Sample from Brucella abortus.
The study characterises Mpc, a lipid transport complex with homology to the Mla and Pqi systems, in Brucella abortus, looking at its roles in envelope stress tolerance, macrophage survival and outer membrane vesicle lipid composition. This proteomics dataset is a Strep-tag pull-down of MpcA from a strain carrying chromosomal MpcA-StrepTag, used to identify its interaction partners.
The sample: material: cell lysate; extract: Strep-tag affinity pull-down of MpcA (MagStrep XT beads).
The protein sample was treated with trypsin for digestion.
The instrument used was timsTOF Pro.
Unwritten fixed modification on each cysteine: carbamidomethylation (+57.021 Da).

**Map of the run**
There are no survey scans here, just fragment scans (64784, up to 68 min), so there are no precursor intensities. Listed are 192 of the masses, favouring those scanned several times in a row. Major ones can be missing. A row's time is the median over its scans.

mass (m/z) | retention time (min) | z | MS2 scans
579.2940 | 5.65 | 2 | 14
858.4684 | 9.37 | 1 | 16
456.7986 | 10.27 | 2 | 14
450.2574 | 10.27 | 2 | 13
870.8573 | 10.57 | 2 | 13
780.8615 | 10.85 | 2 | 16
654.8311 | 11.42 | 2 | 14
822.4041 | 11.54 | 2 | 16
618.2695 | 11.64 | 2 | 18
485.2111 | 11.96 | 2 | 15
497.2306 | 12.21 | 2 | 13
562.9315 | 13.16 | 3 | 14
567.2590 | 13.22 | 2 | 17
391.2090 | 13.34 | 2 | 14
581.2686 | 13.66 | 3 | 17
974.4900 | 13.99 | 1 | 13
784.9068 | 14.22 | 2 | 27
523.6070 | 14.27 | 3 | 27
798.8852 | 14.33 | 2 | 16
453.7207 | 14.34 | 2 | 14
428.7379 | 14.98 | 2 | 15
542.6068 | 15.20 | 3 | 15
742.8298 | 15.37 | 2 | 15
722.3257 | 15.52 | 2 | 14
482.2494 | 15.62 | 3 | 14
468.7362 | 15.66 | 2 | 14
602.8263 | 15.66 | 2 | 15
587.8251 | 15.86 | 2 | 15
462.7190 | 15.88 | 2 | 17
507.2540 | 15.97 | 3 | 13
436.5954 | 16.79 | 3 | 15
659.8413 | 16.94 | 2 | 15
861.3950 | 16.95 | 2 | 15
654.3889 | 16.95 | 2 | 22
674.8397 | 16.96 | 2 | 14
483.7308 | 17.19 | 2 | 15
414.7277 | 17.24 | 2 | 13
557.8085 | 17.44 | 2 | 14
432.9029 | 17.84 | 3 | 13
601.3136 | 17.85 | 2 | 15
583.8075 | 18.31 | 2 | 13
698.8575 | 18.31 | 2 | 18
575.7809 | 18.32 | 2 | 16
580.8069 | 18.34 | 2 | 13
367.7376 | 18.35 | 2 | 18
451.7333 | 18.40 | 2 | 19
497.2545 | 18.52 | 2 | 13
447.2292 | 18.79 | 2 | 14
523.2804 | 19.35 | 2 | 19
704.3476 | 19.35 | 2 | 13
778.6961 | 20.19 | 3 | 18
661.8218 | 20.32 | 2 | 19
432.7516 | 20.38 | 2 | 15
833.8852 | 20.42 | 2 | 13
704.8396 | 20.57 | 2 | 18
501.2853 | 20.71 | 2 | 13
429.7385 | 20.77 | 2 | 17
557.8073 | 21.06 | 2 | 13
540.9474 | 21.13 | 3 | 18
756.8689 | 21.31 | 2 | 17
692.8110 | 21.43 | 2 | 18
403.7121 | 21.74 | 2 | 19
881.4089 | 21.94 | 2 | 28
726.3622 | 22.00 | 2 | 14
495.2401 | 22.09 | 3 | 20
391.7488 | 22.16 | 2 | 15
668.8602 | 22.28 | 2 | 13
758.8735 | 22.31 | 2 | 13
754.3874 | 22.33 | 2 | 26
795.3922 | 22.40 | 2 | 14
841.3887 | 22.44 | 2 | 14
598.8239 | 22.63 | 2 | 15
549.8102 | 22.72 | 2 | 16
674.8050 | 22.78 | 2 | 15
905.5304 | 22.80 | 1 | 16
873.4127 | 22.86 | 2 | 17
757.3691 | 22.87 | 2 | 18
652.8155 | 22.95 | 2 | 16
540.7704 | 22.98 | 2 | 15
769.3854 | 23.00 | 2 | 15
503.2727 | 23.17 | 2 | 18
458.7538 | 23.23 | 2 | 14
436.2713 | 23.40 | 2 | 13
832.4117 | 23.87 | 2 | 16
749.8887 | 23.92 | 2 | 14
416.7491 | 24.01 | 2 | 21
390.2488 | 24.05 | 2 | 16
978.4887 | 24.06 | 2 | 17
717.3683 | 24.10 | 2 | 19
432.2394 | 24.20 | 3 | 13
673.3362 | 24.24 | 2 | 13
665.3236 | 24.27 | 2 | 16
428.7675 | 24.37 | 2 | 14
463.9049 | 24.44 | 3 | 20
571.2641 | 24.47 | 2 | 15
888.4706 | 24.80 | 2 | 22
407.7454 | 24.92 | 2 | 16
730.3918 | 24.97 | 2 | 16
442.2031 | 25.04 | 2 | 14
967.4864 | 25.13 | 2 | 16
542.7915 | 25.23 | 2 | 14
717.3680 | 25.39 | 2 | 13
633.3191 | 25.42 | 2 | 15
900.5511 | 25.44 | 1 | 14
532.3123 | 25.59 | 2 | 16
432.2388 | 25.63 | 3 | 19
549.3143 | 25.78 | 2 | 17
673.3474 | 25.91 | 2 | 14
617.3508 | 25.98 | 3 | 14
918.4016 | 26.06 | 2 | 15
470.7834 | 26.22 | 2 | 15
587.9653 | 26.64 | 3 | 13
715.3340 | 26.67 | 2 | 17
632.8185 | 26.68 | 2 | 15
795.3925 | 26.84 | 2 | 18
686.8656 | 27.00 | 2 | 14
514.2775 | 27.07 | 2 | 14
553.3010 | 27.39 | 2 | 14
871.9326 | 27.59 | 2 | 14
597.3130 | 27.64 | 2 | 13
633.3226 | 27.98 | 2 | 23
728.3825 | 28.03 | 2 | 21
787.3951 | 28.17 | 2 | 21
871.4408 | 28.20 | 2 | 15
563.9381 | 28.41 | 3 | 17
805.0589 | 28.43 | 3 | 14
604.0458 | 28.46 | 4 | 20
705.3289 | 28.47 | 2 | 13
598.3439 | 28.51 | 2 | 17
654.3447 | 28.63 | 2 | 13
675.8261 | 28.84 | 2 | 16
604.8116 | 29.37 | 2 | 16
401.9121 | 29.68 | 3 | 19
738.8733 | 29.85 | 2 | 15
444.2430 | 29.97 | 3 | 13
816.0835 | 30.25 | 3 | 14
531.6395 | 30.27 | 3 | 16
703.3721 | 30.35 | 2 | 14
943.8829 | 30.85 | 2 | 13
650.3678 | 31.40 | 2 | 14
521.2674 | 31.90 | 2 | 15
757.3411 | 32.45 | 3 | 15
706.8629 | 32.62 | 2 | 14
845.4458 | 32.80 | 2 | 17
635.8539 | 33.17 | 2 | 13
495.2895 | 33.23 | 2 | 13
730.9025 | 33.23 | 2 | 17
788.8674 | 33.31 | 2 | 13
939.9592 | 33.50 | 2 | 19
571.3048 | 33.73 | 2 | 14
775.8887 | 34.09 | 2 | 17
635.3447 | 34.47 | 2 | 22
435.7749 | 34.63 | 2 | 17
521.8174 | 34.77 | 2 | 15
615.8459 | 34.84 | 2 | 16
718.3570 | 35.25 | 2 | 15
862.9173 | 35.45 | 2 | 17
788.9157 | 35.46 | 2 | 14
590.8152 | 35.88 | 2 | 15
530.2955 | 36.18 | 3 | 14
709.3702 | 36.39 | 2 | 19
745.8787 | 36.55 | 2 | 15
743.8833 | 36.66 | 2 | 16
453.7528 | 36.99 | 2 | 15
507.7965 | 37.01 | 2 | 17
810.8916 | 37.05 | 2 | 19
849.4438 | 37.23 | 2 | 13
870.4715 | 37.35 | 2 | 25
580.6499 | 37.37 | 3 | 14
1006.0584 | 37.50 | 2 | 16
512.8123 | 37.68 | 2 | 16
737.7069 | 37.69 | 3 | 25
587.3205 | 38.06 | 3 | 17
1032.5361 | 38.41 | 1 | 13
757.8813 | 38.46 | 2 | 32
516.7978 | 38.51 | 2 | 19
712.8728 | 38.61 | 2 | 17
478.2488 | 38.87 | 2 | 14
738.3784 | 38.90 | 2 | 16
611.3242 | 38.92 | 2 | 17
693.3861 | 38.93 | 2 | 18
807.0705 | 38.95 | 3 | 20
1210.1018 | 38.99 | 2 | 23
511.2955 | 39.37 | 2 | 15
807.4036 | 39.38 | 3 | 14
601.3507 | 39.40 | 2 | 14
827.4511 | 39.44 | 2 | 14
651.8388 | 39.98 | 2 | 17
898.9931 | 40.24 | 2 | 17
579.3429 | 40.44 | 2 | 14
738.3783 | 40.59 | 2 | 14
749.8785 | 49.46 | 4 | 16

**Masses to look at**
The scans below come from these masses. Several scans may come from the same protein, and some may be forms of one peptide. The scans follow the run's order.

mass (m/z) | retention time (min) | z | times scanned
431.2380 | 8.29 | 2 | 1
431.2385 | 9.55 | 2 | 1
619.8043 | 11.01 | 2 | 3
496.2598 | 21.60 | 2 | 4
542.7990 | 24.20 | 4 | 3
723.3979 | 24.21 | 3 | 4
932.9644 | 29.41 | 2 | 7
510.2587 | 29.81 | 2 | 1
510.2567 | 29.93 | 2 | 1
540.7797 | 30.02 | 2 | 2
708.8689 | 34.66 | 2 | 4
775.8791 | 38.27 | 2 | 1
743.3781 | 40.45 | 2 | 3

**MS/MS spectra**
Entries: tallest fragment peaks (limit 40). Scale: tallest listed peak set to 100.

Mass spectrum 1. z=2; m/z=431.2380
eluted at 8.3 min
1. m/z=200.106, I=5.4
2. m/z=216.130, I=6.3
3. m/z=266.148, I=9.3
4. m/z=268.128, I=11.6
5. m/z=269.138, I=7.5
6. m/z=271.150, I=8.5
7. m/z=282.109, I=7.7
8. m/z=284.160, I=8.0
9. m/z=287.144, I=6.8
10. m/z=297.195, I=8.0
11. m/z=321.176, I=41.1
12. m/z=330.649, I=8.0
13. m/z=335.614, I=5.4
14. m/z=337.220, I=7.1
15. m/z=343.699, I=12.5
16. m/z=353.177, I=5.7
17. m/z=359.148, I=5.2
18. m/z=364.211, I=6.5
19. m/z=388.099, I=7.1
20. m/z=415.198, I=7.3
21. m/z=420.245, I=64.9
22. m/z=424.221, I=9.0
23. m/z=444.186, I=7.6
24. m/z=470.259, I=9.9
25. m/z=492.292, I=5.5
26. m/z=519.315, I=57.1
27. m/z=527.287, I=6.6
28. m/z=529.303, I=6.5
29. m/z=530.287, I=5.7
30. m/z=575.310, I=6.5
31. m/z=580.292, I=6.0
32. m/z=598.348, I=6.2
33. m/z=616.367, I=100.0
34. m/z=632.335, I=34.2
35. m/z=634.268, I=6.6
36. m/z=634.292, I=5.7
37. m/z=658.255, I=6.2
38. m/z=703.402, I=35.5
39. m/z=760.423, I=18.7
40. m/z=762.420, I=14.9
Peak assignments:
* 321.18 = y3
* 420.25 = y4
* 519.32 = y5
* 616.37 = y6
* 703.40 = y7
* 760.42 = y8
* 216.13 = y2-H2O
* 598.35 = y6-H2O
* 424.22 = b5-H2O
* 266.15 = SPV-H2O internal
* 284.16 = SPV internal
* 470.26 = PVVSS internal
Rank 1: TGSPVVSSK
How sure: 99%
Other candidates: -

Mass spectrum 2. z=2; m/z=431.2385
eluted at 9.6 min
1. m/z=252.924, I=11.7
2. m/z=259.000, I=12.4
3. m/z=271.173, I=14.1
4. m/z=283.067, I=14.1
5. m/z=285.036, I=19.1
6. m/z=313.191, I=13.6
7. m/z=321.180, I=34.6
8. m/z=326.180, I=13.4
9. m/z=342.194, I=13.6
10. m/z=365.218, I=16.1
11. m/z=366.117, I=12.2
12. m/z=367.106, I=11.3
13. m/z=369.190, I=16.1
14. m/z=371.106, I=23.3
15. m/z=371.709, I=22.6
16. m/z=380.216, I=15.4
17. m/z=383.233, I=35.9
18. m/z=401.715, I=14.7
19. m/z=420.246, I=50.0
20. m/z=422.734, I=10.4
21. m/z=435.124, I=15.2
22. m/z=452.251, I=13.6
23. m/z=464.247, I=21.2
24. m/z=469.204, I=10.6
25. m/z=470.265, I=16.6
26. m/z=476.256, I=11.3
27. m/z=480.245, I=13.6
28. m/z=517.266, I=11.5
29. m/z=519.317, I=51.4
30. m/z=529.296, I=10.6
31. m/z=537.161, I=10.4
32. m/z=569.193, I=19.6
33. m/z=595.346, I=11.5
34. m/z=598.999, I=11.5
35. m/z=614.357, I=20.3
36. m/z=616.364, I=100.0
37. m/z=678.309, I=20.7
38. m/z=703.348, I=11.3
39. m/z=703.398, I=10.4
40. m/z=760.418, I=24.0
Same precursor as scan 1. Shared peaks include that scan's y3, y4, y5, y6, y7 and y8.
Peak assignments:
* 321.18 = y3
* 420.25 = y4
* 519.32 = y5
* 616.36 = y6
* 703.40 = y7
* 760.42 = y8
* 371.71 = y8-H2O^2
Rank 1: TGSPVVSSK
How sure: 99%
Other candidates: -

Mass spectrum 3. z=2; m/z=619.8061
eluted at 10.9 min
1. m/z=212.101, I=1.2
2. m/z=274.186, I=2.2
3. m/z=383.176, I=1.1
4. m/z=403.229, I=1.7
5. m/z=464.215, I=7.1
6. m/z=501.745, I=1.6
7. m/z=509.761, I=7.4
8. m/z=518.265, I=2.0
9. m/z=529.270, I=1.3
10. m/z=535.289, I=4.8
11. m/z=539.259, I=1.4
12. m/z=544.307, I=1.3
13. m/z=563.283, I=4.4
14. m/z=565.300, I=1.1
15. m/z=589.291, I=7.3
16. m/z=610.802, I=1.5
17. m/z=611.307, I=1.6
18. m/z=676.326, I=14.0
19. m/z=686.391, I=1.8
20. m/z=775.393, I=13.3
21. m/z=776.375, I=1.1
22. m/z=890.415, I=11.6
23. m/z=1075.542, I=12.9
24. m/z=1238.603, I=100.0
Peak assignments:
* 274.19 = y2
* 403.23 = y3
* 589.29 = y5
* 676.33 = y6
* 775.39 = y7
* 890.42 = y8
* 509.76 = y9^2
* 1075.54 = y10
* 464.22 = b4
* 563.28 = b5
* 529.27 = y10-H2O^2
* 535.29 = a5
* 610.80 = prec-H2O^2
* 1238.60 = prec
* 611.31 = prec-H2O^2 iso1
Rank 1: YGKDVSGEEVR
How sure: 99%
Other candidates: -

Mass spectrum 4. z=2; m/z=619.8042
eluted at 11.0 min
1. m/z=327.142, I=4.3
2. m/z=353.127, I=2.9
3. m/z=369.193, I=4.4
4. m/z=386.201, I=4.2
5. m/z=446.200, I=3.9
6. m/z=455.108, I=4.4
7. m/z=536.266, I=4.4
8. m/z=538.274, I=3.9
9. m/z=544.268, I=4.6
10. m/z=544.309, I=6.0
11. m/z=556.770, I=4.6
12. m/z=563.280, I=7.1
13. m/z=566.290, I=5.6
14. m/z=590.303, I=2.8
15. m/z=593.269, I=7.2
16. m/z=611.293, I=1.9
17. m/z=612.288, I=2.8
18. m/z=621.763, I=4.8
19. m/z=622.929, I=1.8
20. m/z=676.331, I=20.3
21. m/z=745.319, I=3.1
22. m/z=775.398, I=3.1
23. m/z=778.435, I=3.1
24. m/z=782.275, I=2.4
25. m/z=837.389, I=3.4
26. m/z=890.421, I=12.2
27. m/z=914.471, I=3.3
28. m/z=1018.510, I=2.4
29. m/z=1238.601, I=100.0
Same precursor as scan 3 and at about the same time. The peaks in common include scan 3's b5, y6, y7 and y8.
Peak assignments:
* 676.33 = y6
* 775.40 = y7
* 890.42 = y8
* 1018.51 = y9
* 538.27 = y10^2
* 563.28 = b5
* 386.20 = y3-NH3
* 446.20 = b4-H2O
* 611.29 = prec-NH3^2
* 1238.60 = prec
Rank 1: YGKDVSGEEVR
How sure: 99%
Other candidates: -

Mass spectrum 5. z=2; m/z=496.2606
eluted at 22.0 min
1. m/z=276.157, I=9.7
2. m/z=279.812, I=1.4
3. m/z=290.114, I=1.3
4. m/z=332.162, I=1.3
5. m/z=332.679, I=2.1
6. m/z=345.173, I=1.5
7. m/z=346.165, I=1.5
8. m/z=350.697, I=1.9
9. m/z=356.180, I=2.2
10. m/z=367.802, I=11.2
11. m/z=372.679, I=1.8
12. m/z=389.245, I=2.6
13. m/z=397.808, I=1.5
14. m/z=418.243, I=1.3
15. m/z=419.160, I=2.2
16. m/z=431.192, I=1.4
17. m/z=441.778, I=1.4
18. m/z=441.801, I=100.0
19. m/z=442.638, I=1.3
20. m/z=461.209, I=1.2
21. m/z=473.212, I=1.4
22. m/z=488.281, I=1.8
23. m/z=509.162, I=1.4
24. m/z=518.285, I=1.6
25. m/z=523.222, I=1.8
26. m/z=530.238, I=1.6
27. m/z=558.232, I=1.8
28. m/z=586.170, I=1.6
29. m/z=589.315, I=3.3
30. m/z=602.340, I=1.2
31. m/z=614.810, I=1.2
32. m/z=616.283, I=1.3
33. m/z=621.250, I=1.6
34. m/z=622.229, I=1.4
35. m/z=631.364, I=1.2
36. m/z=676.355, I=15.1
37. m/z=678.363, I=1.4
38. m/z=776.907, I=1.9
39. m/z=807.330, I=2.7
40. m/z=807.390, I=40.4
Peak assignments:
* 276.16 = y2
* 389.25 = y3
* 518.29 = y4
* 589.32 = y5
* 676.36 = y6
* 807.39 = y7
* 419.16 = MSAE internal
Rank 1: AIMSAEIEK
How sure: 99%
Other candidates: -

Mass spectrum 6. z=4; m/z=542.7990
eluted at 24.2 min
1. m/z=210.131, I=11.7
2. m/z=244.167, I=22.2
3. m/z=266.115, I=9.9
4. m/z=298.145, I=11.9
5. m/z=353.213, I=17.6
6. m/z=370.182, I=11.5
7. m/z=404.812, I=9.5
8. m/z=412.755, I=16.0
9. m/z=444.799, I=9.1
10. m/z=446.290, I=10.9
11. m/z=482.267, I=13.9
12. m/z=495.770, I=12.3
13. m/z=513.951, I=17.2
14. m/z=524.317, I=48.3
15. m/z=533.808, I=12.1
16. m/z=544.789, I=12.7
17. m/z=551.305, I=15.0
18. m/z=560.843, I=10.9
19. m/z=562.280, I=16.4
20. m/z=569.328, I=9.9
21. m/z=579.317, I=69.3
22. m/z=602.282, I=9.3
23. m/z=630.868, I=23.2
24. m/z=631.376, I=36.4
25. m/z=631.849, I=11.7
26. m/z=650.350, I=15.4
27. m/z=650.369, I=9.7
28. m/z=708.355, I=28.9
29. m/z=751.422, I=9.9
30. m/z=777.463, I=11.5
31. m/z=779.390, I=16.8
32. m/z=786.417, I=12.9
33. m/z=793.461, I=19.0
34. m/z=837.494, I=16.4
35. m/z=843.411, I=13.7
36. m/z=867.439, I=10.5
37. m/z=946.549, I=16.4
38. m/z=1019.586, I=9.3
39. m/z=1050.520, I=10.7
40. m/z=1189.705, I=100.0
Peak assignments:
* 244.17 = y2
* 524.32 = y9^2
* 1189.71 = y11
* 630.87 = y12^2
* 298.15 = b3
* 579.32 = b6
* 650.35 = b7
* 779.39 = b8
* 1050.52 = b11
* 777.46 = y7-NH3
* 786.42 = y15-H2O^2
Rank 1: APEAPLAEEAAAPRPEPVKPK
How sure: 90%
Other candidates: -

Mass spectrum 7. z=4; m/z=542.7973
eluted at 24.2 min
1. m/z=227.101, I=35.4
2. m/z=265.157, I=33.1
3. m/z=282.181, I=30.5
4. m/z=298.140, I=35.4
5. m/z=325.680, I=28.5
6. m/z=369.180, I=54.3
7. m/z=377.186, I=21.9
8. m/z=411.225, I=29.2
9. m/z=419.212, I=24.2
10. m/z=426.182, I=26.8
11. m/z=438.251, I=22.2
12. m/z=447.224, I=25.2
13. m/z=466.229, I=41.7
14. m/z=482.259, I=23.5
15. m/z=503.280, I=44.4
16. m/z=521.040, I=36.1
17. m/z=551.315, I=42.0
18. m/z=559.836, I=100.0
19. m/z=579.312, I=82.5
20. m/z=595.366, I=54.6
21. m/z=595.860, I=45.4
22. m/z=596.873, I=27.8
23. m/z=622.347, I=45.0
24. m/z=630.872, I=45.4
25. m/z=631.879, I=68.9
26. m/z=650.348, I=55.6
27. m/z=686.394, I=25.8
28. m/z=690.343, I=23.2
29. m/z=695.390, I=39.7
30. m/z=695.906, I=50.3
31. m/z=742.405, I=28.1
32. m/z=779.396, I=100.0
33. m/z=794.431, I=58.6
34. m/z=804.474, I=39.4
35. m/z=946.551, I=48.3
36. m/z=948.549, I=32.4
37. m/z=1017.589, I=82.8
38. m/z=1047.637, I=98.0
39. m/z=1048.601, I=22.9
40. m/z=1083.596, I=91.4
The same precursor as scan 6 and at about the same time. Recurring here: scan 6's b3, b6, b7, b8 and y12^2.
Peak assignments:
* 1047.64 = y9
* 559.84 = y10^2
* 595.37 = y11^2
* 630.87 = y12^2
* 695.39 = y13^2
* 298.14 = b3
* 369.18 = b4
* 466.23 = b5
* 579.31 = b6
* 650.35 = b7
* 779.40 = b8
* 551.32 = y10-NH3^2
* 686.39 = y13-H2O^2
* 227.10 = PE internal
* 282.18 = APL internal
* 411.23 = EAPL internal
Rank 1: APEAPLAEEAAAPRPEPVKPK
How sure: 90%
Other candidates: PAEAPLAEEAAAPRPEPVKPK (5%)
These differ by one swap of neighbours.

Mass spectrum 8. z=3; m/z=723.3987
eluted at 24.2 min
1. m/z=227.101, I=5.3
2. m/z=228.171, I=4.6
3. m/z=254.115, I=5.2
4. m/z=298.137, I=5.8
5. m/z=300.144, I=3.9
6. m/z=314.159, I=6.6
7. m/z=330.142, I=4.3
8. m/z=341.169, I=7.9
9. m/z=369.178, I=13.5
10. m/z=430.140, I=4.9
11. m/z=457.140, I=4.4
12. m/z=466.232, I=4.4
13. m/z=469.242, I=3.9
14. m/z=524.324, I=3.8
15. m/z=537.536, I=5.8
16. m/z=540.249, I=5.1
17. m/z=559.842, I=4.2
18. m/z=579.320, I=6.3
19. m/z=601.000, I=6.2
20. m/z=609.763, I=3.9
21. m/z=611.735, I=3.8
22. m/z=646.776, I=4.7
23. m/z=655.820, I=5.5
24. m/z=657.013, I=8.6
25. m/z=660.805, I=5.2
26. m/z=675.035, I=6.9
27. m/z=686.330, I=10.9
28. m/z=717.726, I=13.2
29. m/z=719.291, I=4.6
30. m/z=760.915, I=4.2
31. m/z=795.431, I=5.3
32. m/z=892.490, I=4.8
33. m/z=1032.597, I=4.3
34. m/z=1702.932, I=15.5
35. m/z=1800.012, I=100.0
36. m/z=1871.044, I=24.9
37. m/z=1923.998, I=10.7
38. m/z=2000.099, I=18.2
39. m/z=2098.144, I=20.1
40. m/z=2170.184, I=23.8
Same neutral mass as scan 6, in a different charge state and at about the same time. The peaks in common include that scan's b3, b6 and y9^2.
Peak assignments:
* 524.32 = y9^2
* 559.84 = y10^2
* 795.43 = y15^2
* 1702.93 = y16
* 1800.01 = y17
* 1871.04 = y18
* 2000.10 = y19
* 298.14 = b3
* 369.18 = b4
* 466.23 = b5
* 579.32 = b6
* 717.73 = prec-NH3^3
* 228.17 = VK internal
Rank 1: APEAPLAEEAAAPRPEPVKPK
How sure: 90%
Other candidates: -

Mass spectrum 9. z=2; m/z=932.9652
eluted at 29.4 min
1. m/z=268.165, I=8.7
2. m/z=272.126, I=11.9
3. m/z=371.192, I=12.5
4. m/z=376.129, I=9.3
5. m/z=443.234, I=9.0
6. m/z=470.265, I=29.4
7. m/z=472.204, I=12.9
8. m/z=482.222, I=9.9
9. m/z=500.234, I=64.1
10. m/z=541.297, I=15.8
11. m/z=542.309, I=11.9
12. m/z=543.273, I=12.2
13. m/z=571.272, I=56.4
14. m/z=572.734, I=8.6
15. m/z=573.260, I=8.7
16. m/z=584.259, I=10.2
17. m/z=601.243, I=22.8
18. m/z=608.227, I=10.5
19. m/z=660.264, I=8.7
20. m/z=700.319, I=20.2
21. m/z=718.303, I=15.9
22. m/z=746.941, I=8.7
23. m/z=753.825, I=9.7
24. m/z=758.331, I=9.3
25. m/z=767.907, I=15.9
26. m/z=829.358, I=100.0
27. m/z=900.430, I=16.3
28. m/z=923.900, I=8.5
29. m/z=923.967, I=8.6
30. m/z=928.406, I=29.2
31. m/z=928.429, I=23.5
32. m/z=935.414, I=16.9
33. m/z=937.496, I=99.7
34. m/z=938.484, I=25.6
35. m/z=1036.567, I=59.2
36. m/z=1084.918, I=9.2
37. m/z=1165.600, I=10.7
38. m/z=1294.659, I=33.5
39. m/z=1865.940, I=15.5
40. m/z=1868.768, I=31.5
Peak assignments:
* 470.27 = y4
* 541.30 = y5
* 937.50 = y9
* 1036.57 = y10
* 1165.60 = y11
* 1294.66 = y12
* 500.23 = b5
* 571.27 = b6
* 700.32 = b7
* 829.36 = b8
* 928.43 = b9
* 482.22 = b5-H2O
* 900.43 = a9
* 923.97 = prec-H2O^2
* 268.17 = VPA internal
* 272.13 = EAA internal
* 371.19 = AEVA internal
Rank 1: AVEEAAEEVPAEVAPEPK
How sure: 90%
Other candidates: -

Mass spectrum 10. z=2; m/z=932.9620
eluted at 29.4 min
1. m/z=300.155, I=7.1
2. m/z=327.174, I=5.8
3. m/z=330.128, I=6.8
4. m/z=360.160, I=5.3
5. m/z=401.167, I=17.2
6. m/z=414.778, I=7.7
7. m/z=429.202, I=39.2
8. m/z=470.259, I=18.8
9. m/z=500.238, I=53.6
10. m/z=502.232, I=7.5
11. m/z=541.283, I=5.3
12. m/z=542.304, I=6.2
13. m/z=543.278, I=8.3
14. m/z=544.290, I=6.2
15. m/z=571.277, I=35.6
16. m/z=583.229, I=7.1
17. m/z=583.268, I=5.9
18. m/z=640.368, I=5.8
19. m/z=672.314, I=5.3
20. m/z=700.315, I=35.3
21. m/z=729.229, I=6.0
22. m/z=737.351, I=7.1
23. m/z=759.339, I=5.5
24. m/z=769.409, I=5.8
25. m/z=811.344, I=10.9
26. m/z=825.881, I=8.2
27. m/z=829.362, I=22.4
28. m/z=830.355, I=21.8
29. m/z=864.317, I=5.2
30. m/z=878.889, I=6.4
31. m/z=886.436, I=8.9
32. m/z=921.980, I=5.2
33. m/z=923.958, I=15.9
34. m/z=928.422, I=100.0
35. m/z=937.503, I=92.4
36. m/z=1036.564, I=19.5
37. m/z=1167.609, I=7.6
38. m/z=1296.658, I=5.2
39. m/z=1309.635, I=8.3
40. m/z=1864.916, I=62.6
The same precursor as scan 9 and at about the same time. Shared peaks include that scan's b5, b6, b7, b8, b9, y4, y9 and y10.
Peak assignments:
* 470.26 = y4
* 640.37 = y6
* 769.41 = y7
* 937.50 = y9
* 1036.56 = y10
* 300.16 = b3
* 429.20 = b4
* 500.24 = b5
* 571.28 = b6
* 700.32 = b7
* 829.36 = b8
* 928.42 = b9
* 811.34 = b8-H2O
* 543.28 = a6
* 923.96 = prec-H2O^2
* 1864.92 = prec
* 330.13 = EEA internal
* 401.17 = EEAA internal
Rank 1: AVEEAAEEVPAEVAPEPK
How sure: 99%
Other candidates: -

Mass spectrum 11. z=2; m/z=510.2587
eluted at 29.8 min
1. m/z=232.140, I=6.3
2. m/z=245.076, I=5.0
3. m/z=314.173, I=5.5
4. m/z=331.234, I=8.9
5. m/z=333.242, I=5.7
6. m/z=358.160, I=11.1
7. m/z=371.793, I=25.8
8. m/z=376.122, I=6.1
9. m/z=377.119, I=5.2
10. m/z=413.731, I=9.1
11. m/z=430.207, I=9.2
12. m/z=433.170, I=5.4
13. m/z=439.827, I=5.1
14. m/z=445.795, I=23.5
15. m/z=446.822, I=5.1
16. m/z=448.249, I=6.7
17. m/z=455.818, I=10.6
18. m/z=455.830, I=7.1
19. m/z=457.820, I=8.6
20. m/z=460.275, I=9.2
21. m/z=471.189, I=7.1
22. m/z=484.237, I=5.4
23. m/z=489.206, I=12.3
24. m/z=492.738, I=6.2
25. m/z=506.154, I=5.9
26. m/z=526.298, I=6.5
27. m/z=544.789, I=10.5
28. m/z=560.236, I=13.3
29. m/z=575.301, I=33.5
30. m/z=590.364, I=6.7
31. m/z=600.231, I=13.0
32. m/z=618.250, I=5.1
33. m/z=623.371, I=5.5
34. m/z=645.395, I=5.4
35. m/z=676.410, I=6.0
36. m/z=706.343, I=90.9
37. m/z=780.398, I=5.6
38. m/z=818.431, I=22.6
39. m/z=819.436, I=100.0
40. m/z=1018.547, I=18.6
Peak assignments:
* 331.23 = y3
* 460.28 = y4
* 575.30 = y5
* 706.34 = y6
* 819.44 = y7
* 314.17 = b3
* 560.24 = b5
* 245.08 = DE internal
* 358.16 = DEL internal
Rank 1: AELMDELAK
How sure: 99%
Other candidates: -

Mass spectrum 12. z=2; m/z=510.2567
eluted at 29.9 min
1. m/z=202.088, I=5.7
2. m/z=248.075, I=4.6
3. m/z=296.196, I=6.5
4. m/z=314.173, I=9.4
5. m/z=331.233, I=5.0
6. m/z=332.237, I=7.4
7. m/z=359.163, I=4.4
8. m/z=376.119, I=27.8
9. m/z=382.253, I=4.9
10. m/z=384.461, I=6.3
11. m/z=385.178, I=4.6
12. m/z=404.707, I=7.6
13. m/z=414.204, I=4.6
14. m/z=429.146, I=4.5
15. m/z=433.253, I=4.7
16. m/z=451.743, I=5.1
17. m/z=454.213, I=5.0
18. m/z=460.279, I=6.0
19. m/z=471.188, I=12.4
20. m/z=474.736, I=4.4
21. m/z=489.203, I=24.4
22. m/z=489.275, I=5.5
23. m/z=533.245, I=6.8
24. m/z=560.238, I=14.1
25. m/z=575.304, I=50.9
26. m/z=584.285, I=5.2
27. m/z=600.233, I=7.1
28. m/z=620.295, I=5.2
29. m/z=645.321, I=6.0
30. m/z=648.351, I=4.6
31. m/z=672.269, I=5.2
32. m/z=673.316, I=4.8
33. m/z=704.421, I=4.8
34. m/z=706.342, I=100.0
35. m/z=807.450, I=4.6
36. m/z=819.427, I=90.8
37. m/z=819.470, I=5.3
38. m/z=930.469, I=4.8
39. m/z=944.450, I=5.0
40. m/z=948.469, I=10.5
The same precursor as scan 11 and at about the same time. Shared peaks include scan 11's b3, b5, y3, y4, y5, y6 and y7.
Peak assignments:
* 331.23 = y3
* 460.28 = y4
* 575.30 = y5
* 706.34 = y6
* 819.43 = y7
* 948.47 = y8
* 474.74 = y8^2
* 314.17 = b3
* 560.24 = b5
* 376.12 = MDE internal
* 489.20 = ELMD internal
Rank 1: AELMDELAK
How sure: 99%
Other candidates: -

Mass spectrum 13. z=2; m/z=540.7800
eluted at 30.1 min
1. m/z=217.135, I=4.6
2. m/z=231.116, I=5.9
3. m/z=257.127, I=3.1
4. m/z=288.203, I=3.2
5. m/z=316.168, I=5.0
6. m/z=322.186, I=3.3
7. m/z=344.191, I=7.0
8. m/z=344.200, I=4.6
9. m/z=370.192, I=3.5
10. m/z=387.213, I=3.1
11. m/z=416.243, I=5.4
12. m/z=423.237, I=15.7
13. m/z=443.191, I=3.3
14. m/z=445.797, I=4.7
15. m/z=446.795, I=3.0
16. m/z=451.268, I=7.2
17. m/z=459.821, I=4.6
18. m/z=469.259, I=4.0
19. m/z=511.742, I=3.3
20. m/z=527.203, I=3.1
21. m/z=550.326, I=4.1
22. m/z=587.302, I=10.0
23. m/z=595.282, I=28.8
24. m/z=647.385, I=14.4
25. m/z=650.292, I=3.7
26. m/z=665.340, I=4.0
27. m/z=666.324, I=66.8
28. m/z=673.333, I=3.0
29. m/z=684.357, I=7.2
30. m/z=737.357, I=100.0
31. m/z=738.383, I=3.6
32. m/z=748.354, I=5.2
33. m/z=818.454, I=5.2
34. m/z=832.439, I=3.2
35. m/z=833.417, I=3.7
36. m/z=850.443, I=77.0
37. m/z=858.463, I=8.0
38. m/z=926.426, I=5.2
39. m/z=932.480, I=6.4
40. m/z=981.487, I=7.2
Peak assignments:
* 322.19 = y2
* 423.24 = y3
* 595.28 = y5
* 666.32 = y6
* 737.36 = y7
* 850.44 = y8
* 981.49 = y9
* 231.12 = b2
* 344.20 = b3
* 832.44 = y8-H2O
* 833.42 = y8-NH3
* 316.17 = MLA internal
Rank 1: VMLAAGDTFR
How sure: 99%
Other candidates: -
Probably mixed in: DLTKEPLGEDKDGNPVYLR/4 at m/z 540.53, with y2 288.20, y3 451.27, b5 587.30, y5 647.39, b6 684.36, y7 818.45

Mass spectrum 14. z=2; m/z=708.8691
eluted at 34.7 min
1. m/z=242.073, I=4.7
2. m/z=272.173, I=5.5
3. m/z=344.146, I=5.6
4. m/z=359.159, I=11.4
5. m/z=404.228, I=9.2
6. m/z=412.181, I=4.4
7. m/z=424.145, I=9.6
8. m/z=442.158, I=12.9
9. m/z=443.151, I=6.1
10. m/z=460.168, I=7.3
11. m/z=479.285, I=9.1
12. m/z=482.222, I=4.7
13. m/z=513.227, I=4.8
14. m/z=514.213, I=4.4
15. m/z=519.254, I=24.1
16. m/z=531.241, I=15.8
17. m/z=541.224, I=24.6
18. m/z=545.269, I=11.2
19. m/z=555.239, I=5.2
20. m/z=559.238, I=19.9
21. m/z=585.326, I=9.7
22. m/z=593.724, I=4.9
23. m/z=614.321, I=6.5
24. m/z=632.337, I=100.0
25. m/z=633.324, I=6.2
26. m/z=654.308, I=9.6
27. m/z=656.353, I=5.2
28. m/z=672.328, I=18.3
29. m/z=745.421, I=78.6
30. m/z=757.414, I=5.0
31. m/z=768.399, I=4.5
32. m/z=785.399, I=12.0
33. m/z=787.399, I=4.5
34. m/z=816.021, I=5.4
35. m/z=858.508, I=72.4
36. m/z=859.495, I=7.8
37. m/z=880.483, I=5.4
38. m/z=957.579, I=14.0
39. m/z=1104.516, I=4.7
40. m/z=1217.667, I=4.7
Peak assignments:
* 404.23 = y4
* 519.25 = y5
* 632.34 = y6
* 745.42 = y7
* 858.51 = y8
* 957.58 = y9
* 479.29 = y9^2
* 460.17 = b5
* 559.24 = b6
* 672.33 = b7
* 785.40 = b8
* 614.32 = y6-H2O
* 442.16 = b5-H2O
* 541.22 = b6-H2O
* 654.31 = b7-H2O
* 880.48 = b9-H2O
* 531.24 = a6
* 757.41 = a8
* 359.16 = GSDV internal
Rank 1: EAGSDVLIIDTAGR
How sure: 90%
Other candidates: -

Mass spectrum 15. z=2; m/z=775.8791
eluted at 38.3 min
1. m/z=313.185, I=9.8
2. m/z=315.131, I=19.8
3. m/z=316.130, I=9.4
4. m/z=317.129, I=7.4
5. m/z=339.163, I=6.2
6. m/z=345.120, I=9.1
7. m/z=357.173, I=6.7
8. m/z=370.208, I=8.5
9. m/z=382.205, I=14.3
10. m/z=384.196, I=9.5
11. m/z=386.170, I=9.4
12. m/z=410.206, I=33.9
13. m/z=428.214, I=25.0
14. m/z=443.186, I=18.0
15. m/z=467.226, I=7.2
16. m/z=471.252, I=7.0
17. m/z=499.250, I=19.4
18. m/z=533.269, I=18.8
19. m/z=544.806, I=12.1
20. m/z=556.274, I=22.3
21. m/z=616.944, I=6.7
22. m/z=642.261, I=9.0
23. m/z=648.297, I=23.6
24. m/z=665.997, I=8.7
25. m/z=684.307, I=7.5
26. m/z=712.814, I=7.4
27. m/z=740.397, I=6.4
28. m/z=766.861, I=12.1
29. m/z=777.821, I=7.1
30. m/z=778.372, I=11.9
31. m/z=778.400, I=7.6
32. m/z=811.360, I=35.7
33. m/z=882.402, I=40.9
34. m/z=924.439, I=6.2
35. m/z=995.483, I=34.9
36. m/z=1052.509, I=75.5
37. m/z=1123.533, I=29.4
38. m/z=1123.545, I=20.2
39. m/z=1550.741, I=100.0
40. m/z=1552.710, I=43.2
Peak assignments:
* 533.27 = y4
* 648.30 = y5
* 811.36 = y6
* 882.40 = y7
* 995.48 = y8
* 1052.51 = y9
* 1123.55 = y10
* 357.17 = b4
* 428.21 = b5
* 499.25 = b6
* 556.27 = b7
* 740.40 = b9
* 339.16 = b4-H2O
* 410.21 = b5-H2O
* 471.25 = a6
* 766.86 = prec-H2O^2
* 1550.74 = prec
* 313.19 = AAGL internal
* 315.13 = GADA internal
* 316.13 = WE internal
Rank 1: LGADAAGLAYDAWEK
How sure: 99%
Other candidates: -

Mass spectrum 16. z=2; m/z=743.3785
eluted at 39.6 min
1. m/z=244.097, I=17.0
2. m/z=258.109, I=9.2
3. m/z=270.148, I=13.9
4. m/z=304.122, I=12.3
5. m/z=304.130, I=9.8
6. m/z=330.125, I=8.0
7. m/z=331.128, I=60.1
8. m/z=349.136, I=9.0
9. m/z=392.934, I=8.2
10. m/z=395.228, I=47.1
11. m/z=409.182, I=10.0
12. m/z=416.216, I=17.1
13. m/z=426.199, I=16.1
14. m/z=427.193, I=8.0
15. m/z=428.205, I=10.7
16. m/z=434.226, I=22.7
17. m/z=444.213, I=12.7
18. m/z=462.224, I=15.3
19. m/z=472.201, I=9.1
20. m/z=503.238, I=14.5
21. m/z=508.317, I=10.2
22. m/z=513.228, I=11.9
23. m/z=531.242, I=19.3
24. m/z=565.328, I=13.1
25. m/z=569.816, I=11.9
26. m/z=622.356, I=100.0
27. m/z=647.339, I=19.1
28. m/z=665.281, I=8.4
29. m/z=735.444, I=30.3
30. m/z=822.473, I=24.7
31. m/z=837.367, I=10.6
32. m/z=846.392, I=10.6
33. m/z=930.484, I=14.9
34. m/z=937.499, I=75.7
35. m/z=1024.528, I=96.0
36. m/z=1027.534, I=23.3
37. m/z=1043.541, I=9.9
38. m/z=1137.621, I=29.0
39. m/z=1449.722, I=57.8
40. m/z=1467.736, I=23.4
Peak assignments:
* 395.23 = y3
* 508.32 = y4
* 565.33 = y5
* 622.36 = y6
* 735.44 = y7
* 822.47 = y8
* 937.50 = y9
* 1024.53 = y10
* 1137.62 = y11
* 349.14 = b4
* 462.22 = b5
* 647.34 = y13-H2O^2
* 244.10 = b3-H2O
* 331.13 = b4-H2O
* 444.21 = b5-H2O
* 531.24 = b6-H2O
* 846.39 = b9-H2O
* 434.23 = a5
Rank 1: SSSSLSDSIGGIFTK
How sure: 99%
Other candidates: -

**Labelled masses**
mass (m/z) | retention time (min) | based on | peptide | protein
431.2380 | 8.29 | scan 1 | TGSPVVSSK | ftsY
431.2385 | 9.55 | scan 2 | TGSPVVSSK | ftsY
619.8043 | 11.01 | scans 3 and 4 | YGKDVSGEEVR | ftsY
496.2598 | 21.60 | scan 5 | AIMSAEIEK | ftsY
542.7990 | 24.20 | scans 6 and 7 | APEAPLAEEAAAPRPEPVKPK | ftsY
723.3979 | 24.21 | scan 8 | APEAPLAEEAAAPRPEPVKPK | ftsY
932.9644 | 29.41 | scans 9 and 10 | AVEEAAEEVPAEVAPEPK | ftsY
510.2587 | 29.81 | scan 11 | AELMDELAK | ftsY
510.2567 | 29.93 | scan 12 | AELMDELAK | ftsY
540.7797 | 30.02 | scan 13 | VMLAAGDTFR | ftsY
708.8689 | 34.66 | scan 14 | EAGSDVLIIDTAGR | ftsY
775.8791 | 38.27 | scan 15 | LGADAAGLAYDAWEK | ftsY
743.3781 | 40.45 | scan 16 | SSSSLSDSIGGIFTK | ftsY

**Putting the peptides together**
- Scans 1, 2, 3, 4, 5, 6, 7, 8, 9, 10, 11, 12, 13, 14, 15 and 16: 10 peptides of Signal recognition particle receptor FtsY (ftsY, Q57AW4). These scans cover residues 115-135, 142-159, 173-187, 224-243, 291-300, 314-337, 340-353 and 358-366 of its 463 residues.